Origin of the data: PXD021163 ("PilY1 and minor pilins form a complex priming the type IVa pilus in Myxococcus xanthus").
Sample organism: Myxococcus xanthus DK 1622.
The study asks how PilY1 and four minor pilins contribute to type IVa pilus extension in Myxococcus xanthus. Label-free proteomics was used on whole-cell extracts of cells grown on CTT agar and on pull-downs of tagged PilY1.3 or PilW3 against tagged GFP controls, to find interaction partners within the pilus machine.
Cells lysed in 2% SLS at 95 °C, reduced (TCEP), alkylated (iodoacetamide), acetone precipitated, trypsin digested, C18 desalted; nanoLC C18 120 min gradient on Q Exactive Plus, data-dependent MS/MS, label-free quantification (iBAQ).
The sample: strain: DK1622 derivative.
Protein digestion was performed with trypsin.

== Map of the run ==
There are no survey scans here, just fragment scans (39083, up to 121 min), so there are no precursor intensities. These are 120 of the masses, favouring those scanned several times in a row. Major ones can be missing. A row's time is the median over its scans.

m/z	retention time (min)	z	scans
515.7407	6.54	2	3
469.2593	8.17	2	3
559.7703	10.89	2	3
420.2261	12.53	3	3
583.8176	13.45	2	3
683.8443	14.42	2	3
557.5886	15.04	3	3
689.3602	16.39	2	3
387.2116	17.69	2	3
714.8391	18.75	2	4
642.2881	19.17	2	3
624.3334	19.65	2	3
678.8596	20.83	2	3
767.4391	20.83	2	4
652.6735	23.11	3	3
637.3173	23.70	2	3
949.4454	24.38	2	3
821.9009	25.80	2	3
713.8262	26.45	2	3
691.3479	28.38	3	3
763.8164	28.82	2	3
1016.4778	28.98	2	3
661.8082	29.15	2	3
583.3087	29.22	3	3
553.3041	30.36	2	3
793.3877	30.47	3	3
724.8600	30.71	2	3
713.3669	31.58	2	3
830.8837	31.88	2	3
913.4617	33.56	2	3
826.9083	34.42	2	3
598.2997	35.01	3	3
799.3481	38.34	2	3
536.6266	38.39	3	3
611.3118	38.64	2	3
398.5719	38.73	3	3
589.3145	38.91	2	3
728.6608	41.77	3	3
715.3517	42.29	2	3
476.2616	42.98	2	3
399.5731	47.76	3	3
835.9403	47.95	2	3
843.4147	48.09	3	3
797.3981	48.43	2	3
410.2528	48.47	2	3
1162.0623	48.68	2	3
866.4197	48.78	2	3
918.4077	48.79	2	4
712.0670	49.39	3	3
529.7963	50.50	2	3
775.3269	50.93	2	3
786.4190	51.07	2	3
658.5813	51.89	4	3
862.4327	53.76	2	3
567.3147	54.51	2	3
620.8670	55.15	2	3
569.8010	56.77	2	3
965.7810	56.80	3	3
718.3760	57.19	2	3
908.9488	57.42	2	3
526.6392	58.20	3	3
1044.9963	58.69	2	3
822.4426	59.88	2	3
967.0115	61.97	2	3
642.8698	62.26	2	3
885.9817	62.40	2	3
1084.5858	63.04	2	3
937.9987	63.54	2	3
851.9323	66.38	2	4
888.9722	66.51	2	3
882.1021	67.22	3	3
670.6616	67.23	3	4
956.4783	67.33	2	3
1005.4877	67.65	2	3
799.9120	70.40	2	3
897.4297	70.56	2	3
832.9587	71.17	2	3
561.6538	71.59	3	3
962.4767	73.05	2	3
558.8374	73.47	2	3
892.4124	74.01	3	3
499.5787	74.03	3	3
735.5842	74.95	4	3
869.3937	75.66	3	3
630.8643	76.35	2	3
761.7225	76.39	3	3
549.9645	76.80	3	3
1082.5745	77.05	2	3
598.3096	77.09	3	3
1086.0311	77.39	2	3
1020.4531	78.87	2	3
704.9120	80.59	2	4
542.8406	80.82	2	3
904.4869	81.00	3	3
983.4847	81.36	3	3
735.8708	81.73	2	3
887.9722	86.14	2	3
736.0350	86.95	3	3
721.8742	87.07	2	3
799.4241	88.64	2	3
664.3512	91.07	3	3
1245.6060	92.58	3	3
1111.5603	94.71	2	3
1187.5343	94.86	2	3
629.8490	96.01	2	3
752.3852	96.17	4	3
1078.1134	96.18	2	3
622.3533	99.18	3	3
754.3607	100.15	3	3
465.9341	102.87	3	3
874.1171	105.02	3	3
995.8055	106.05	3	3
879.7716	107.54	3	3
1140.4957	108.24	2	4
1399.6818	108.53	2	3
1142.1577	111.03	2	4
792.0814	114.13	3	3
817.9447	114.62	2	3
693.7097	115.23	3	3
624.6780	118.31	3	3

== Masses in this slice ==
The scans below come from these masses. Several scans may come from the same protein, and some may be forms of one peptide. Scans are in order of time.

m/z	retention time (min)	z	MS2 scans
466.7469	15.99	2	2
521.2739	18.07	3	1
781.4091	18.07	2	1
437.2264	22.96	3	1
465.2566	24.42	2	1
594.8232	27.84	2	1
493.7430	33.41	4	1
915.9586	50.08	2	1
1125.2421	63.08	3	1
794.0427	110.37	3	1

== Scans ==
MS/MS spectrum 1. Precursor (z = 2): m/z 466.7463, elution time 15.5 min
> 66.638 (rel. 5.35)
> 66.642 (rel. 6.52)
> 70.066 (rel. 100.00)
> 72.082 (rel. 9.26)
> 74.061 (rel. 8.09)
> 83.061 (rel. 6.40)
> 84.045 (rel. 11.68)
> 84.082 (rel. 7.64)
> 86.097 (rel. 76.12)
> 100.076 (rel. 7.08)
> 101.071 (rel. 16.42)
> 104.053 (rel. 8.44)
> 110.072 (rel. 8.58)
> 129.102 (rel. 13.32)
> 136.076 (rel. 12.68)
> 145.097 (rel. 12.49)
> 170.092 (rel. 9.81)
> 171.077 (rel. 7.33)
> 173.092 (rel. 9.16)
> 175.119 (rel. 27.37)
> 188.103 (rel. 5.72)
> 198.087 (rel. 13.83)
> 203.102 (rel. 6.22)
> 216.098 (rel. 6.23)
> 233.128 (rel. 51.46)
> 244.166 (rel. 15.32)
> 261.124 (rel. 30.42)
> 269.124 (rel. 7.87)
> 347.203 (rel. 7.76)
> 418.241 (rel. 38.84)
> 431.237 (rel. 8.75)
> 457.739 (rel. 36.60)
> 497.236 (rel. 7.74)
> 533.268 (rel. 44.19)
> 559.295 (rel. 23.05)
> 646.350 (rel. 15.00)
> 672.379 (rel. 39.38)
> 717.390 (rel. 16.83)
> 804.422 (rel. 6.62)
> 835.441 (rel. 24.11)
Leading candidate: QSALDAATR
Chance of being right: 90%
From: Chemotaxis MotB protein (MXAN_7037, Q1CWS3)
Explained peaks: [(86.097, "L/I immonium"), (533.268, "y5"), (418.241, "y4"), (457.739, "prec-H2O++"), (175.119, "y1"), (717.390, "y7"), (101.071, "a1"), (646.350, "y6"), (198.087, "b2-H2O"), (145.097, "AT-CO internal"), (84.045, "Q-NH3 immonium"), (173.092, "AT internal"), (74.061, "T immonium"), (269.124, "b3-H2O"), (347.203, "y3"), (497.236, "b5-H2O"), (804.422, "y8"), (216.098, "b2"), (188.103, "a2")]

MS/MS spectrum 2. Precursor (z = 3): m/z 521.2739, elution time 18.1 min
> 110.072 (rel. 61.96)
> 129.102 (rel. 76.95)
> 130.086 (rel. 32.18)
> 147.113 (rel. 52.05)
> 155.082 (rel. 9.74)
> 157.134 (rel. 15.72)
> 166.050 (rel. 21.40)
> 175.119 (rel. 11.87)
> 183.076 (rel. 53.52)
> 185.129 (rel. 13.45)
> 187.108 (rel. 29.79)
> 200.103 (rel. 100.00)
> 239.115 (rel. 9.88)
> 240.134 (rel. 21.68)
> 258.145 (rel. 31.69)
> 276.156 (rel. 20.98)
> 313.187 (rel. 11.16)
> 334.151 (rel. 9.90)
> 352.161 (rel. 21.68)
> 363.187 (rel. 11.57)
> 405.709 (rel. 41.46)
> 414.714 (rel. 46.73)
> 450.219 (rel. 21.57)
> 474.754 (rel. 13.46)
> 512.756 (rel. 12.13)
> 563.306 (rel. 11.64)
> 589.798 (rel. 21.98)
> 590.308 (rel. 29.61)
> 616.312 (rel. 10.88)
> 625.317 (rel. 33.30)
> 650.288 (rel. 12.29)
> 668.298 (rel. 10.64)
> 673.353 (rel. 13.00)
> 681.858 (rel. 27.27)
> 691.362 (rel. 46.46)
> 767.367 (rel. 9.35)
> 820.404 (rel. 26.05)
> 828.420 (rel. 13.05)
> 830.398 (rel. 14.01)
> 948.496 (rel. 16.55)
Leading candidate: AQLATEKEQLSSEK
Chance of being right: 99%
From: Chemotaxis MotB protein (MXAN_7037, Q1CWS3)
Explained peaks: [(200.103, "b2"), (129.102, "y1-H2O"), (183.076, "b2-NH3"), (147.113, "y1"), (691.362, "y6"), (625.317, "y11++"), (130.086, "y1-NH3"), (258.145, "y2-H2O"), (681.858, "y12++"), (820.404, "y7"), (589.798, "y10++"), (450.219, "y4"), (276.156, "y2"), (948.496, "y8"), (157.134, "LA-CO internal"), (474.754, "y8++"), (185.129, "LA internal"), (673.353, "y6-H2O"), (563.306, "y5"), (363.187, "y3"), (313.187, "b3"), (616.312, "y11-H2O++")]

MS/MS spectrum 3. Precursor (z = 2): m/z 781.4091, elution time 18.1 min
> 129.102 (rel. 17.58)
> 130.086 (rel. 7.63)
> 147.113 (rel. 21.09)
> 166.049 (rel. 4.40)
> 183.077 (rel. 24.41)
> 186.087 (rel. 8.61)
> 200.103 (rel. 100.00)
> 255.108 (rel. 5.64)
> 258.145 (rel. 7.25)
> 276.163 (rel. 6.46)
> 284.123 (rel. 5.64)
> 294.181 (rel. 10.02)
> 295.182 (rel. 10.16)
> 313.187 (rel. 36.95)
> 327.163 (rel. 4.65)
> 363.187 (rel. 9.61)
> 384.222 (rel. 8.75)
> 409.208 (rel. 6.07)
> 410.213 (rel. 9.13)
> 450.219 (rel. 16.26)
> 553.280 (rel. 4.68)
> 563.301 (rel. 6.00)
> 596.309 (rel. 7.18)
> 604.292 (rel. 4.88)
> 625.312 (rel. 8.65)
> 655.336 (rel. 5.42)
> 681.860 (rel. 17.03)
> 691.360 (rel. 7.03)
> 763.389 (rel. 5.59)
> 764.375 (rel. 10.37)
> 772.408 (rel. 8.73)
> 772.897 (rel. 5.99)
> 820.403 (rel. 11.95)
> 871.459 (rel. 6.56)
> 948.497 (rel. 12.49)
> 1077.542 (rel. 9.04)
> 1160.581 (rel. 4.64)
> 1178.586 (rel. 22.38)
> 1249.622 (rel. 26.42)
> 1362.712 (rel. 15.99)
The same neutral mass as scan 2, at another charge and at about the same time. The peaks in common include scan 2's y3, y4, y5, y6, y7, y8, y11++ and y12++.
Leading candidate: AQLATEKEQLSSEK
Chance of being right: 99%
From: Chemotaxis MotB protein (MXAN_7037, Q1CWS3)
Explained peaks: [(200.103, "b2"), (313.187, "b3"), (1249.622, "y11"), (183.077, "b2-NH3"), (1178.586, "y10"), (147.113, "y1"), (129.102, "y1-H2O"), (681.860, "y12++"), (450.219, "y4"), (1362.712, "y12"), (948.497, "y8"), (820.403, "y7"), (363.187, "y3"), (1077.542, "y9"), (384.222, "b4"), (772.408, "prec-H2O++"), (625.312, "y11++"), (130.086, "y1-NH3"), (258.145, "y2-H2O"), (596.309, "b6-H2O"), (691.360, "y6"), (871.459, "b8"), (563.301, "y5"), (772.897, "prec-NH3++"), (1160.581, "y10-H2O")]

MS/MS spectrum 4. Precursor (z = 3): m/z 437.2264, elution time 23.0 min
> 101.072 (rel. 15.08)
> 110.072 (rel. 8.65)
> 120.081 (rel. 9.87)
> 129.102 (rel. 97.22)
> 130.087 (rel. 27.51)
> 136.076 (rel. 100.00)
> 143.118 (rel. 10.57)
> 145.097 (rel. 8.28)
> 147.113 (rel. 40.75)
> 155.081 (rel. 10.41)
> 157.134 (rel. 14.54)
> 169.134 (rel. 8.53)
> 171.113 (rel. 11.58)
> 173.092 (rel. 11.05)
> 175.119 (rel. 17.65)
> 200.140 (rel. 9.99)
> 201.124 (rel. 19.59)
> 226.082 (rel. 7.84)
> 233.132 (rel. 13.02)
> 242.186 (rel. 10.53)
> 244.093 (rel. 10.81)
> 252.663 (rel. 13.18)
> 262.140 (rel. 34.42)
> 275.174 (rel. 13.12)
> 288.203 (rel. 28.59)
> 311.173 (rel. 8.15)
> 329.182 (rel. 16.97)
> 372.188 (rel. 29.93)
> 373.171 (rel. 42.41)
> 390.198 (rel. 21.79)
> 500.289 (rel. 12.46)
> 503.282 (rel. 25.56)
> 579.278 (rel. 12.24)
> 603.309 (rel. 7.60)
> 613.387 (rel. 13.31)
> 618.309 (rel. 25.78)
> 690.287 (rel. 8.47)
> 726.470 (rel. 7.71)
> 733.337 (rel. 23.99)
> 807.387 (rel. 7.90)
Leading candidate: LKATYDDLQDK
Chance of being right: 99%
From: Chemotaxis MotB protein (MXAN_7037, Q1CWS3)
Explained peaks: [(136.076, "Y immonium"), (129.102, "y1-H2O"), (373.171, "y3-NH3"), (147.113, "y1"), (262.140, "y2"), (372.188, "y3-H2O"), (130.087, "y1-NH3"), (618.309, "y5"), (503.282, "y4"), (733.337, "y6"), (390.198, "y3"), (101.072, "Q immonium"), (173.092, "AT internal"), (244.093, "QD internal"), (242.186, "b2"), (155.081, "AT-H2O internal"), (200.140, "KA internal"), (145.097, "AT-CO internal"), (807.387, "b7")]

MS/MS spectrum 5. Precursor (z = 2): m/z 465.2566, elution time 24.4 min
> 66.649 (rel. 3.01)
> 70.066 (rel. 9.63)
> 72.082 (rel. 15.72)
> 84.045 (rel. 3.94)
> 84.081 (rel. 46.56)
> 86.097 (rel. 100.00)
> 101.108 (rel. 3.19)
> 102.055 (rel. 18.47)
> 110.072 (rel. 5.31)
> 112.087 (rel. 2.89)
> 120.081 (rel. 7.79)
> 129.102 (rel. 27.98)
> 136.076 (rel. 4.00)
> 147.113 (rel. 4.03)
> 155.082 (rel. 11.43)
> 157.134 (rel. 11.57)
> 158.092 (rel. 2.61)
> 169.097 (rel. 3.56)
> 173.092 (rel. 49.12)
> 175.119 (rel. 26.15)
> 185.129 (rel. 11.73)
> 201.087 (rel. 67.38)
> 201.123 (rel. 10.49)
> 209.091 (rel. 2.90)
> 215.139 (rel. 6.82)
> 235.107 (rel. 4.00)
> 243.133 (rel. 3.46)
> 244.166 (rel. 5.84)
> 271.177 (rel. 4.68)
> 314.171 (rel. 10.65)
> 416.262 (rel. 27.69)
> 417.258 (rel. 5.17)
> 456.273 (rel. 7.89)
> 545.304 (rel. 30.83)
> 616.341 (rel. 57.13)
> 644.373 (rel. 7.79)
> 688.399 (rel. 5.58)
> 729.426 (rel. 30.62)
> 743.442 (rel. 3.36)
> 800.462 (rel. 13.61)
Leading candidate: AEIAEGAIR
Chance of being right: 99%
From: Chemotaxis MotB protein (MXAN_7037, Q1CWS3)
Explained peaks: [(86.097, "L/I immonium"), (201.087, "b2"), (616.341, "y6"), (173.092, "a2"), (545.304, "y5"), (729.426, "y7"), (416.262, "y4"), (175.119, "y1"), (102.055, "E immonium"), (185.129, "IA internal"), (157.134, "IA-CO internal"), (314.171, "b3"), (215.139, "EI-CO internal"), (271.177, "y2-NH3"), (84.045, "E-H2O immonium"), (243.133, "EI internal"), (112.087, "R-NH3 immonium"), (158.092, "y1-NH3")]

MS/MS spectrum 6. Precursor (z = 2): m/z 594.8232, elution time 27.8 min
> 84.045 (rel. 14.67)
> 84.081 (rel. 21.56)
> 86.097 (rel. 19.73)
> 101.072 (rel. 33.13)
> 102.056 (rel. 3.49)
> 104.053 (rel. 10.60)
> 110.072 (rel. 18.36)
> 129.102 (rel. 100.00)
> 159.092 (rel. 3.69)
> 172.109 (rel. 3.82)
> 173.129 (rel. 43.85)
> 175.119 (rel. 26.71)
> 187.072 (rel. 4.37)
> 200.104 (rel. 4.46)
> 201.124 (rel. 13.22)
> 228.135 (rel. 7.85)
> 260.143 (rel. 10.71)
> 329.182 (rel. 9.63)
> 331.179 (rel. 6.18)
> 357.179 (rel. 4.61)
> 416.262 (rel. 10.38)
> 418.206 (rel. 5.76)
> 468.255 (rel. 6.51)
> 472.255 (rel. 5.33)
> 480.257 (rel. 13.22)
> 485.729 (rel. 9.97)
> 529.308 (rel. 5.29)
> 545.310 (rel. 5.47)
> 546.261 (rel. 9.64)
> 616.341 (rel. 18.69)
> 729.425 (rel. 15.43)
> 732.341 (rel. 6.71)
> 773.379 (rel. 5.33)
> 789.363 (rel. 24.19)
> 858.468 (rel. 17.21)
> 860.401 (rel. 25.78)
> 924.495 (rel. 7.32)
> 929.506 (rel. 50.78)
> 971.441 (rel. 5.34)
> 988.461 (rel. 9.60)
Relative to scan 5, the neutral mass is about 259.13 Da heavier. The peaks in common include that scan's y1, y4, y5, y6 and y7.
Leading candidate: MKAEIAEGAIR
Chance of being right: 99%
From: Chemotaxis MotB protein (MXAN_7037, Q1CWS3)
Explained peaks: [(929.506, "y9"), (175.119, "y1"), (84.081, "K-NH3 immonium"), (86.097, "L/I immonium"), (616.341, "y6"), (858.468, "y8"), (729.425, "y7"), (84.045, "E-H2O immonium"), (260.143, "b2"), (104.053, "M immonium"), (416.262, "y4"), (331.179, "b3"), (545.310, "y5"), (773.379, "b7"), (529.308, "y10++"), (102.056, "E immonium")]
Likely co-fragmented peptide: SLQAGWQQDR (2+), giving b2 201.124, b3 329.182, y3 418.206, y4 546.261, y5 732.341, y6 789.363, y7 860.401, y8 988.461

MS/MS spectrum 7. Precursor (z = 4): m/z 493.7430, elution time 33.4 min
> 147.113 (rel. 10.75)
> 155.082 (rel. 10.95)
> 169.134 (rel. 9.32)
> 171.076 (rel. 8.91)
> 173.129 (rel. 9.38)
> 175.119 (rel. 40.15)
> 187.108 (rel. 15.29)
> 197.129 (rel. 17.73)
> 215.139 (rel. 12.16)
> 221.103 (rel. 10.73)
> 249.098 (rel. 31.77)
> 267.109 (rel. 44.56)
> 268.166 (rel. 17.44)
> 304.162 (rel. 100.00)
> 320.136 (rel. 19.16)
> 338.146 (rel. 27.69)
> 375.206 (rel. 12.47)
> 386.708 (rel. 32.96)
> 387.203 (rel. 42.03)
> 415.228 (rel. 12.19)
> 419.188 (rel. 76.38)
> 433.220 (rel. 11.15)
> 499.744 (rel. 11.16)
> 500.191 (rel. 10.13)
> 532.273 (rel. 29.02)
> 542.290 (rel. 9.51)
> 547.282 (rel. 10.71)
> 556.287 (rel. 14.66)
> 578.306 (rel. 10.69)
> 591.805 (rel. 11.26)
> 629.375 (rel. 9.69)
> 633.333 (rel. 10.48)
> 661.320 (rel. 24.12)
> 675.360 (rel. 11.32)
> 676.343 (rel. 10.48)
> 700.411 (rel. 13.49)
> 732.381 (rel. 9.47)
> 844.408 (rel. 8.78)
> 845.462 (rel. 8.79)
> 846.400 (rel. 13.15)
Leading candidate: EHALAQGHPGLAEEIDER
Chance of being right: 99%
From: Tetratricopeptide repeat protein (MXAN_1241, Q1DCX3)
Explained peaks: [(304.162, "y2"), (419.188, "y3"), (267.109, "b2"), (175.119, "y1"), (249.098, "b2-H2O"), (532.273, "y4"), (338.146, "b3"), (661.320, "y5"), (320.136, "b3-H2O"), (268.166, "PGL internal"), (556.287, "b11++"), (591.805, "b12++"), (499.744, "b10++"), (433.220, "b4-H2O"), (155.082, "PG internal"), (547.282, "b11-H2O++"), (844.408, "b8")]

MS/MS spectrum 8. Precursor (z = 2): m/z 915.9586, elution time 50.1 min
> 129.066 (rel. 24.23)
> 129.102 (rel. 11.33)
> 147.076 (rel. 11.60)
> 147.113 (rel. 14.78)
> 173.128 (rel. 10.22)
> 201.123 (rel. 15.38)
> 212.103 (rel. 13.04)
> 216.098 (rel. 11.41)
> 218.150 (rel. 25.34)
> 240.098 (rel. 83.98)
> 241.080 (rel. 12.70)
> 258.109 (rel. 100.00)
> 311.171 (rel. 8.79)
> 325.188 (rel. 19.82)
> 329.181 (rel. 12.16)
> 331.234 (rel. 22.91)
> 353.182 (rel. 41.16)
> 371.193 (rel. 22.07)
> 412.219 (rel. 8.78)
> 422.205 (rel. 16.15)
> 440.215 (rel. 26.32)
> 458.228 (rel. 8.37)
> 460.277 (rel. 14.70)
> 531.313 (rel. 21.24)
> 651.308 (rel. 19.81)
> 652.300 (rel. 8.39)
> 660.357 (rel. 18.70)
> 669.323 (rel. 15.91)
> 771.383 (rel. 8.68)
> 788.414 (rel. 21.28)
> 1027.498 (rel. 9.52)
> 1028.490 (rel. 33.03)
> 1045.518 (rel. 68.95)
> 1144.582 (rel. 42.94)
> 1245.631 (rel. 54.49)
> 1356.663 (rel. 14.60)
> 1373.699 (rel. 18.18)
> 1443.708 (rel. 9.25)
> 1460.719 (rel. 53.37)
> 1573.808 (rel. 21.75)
Leading candidate: EQLSQTVQEQEAELAK
Chance of being right: 99%
From: Chemotaxis MotB protein (MXAN_7037, Q1CWS3)
Explained peaks: [(258.109, "b2"), (240.098, "b2-H2O"), (1045.518, "y9"), (1245.631, "y11"), (1460.719, "y13"), (1144.582, "y10"), (353.182, "b3-H2O"), (1028.490, "y9-NH3"), (440.215, "b4-H2O"), (218.150, "y2"), (331.234, "y3"), (371.193, "b3"), (1573.808, "y14"), (788.414, "y7"), (531.313, "y5"), (660.357, "y6"), (1373.699, "y12"), (669.323, "b6-H2O"), (201.123, "y2-NH3"), (147.113, "y1"), (460.277, "y4"), (1356.663, "y12-NH3"), (241.080, "b2-NH3"), (329.181, "QLS internal"), (216.098, "SQ internal"), (129.102, "y1-H2O"), (1027.498, "y9-H2O"), (1443.708, "y13-NH3"), (311.171, "QLS-H2O internal"), (771.383, "y7-NH3"), (458.228, "b4")]

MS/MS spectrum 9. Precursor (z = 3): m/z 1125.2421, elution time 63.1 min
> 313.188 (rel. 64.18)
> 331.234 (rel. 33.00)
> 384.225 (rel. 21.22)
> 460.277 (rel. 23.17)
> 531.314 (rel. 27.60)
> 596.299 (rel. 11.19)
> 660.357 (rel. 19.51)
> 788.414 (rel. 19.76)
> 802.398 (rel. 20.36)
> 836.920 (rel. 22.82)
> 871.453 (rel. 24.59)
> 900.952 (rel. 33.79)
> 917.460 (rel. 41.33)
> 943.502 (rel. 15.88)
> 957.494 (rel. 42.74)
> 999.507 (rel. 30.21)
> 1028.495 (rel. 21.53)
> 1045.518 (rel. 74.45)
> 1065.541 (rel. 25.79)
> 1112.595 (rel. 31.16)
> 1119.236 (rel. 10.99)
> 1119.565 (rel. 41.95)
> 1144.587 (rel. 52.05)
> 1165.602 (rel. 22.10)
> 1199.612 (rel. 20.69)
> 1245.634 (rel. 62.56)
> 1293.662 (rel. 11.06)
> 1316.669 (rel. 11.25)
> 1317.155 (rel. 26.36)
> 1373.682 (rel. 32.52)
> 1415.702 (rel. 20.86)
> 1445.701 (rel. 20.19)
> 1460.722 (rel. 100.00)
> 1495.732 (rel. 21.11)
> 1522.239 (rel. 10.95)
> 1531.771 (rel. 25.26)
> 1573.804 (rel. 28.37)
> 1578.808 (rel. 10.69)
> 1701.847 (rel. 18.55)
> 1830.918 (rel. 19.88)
Compared with scan 8, the neutral mass is about 1542.80 Da heavier. Recurring here: that scan's y6, y7, y9, y10, y11, y12, y13 and y14.
Leading candidate: AQLATEKEQLSSEKEQLSQTVQEQEAELAK
Chance of being right: 99%
From: Chemotaxis MotB protein (MXAN_7037, Q1CWS3)
Explained peaks: [(1460.722, "y13"), (1045.518, "y9"), (313.188, "b3"), (1245.634, "y11"), (1144.587, "y10"), (957.494, "b17++"), (1119.565, "prec-NH3+++"), (917.460, "y8"), (900.952, "b16++"), (331.234, "y3"), (1373.682, "y12"), (1112.595, "b10"), (999.507, "b9"), (1573.804, "y14"), (531.314, "y5"), (871.453, "b8"), (460.277, "y4"), (836.920, "b15++"), (1028.495, "y9-NH3"), (384.225, "b4"), (1495.732, "y26++"), (1415.702, "b13"), (1830.918, "y16"), (788.414, "y7"), (660.357, "y6"), (596.299, "b6-H2O"), (1293.662, "b23++"), (1119.236, "prec-H2O+++"), (1522.239, "b27++")]

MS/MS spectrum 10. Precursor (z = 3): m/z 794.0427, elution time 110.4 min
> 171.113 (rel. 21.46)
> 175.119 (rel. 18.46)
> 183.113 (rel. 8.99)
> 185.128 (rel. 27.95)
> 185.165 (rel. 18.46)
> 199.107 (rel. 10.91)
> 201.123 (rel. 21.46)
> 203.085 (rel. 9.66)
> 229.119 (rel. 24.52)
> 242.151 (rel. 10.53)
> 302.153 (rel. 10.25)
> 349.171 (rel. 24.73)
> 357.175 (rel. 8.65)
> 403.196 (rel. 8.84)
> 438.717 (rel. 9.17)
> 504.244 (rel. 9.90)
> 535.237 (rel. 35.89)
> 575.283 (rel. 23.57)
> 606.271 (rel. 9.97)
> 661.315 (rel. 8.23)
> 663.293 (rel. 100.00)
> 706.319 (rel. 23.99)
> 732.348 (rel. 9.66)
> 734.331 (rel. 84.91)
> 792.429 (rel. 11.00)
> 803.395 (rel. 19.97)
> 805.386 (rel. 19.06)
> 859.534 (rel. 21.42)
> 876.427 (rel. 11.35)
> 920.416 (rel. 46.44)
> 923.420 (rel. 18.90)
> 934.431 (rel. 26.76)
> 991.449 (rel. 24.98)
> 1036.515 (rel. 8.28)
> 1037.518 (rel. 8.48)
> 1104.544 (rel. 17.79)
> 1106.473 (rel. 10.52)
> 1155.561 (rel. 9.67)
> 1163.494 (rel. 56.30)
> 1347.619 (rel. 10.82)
Leading candidate: LDPTYAAAMVALGDAWAGAGESDK
Chance of being right: 99%
From: Tetratricopeptide repeat protein (MXAN_1241, Q1DCX3)
Explained peaks: [(663.293, "y7"), (734.331, "y8"), (1163.494, "y12"), (920.416, "y9"), (535.237, "y5"), (185.128, "AL internal"), (934.431, "b9"), (991.449, "y10"), (349.171, "y3"), (229.119, "b2"), (575.283, "PTYAAA internal"), (171.113, "VA internal"), (201.123, "a2"), (803.395, "b8"), (1104.544, "b11"), (199.107, "PT internal"), (1347.619, "y14"), (242.151, "ALG internal"), (1106.473, "y11"), (302.153, "AMV internal"), (606.271, "y6"), (504.244, "PTYAA internal"), (203.085, "AM internal"), (732.348, "b7"), (357.175, "ALGD internal"), (661.315, "b6")]

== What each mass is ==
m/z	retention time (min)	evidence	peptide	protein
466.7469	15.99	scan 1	QSALDAATR	Chemotaxis MotB protein (Q1CWS3)
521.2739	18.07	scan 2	AQLATEKEQLSSEK	Chemotaxis MotB protein (Q1CWS3)
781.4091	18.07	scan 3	AQLATEKEQLSSEK	Chemotaxis MotB protein (Q1CWS3)
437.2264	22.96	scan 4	LKATYDDLQDK	Chemotaxis MotB protein (Q1CWS3)
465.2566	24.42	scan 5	AEIAEGAIR	Chemotaxis MotB protein (Q1CWS3)
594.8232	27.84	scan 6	MKAEIAEGAIR	Chemotaxis MotB protein (Q1CWS3)
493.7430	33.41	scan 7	EHALAQGHPGLAEEIDER	Tetratricopeptide repeat protein (Q1DCX3)
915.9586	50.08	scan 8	EQLSQTVQEQEAELAK	Chemotaxis MotB protein (Q1CWS3)
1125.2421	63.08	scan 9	AQLATEKEQLSSEKEQLSQTVQEQEAELAK	Chemotaxis MotB protein (Q1CWS3)
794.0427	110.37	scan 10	LDPTYAAAMVALGDAWAGAGESDK	Tetratricopeptide repeat protein (Q1DCX3)

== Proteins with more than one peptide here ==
- Scans 1, 2, 3, 4, 5, 6, 8 and 9: 7 peptides of Chemotaxis MotB protein (MXAN_7037, Q1CWS3). These scans cover residues 52-60 and 83-134 of its 295 residues.
- Scans 7 and 10: 2 peptides of Tetratricopeptide repeat protein (MXAN_1241, Q1DCX3). These scans cover residues 96-119 and 129-146 of its 151 residues.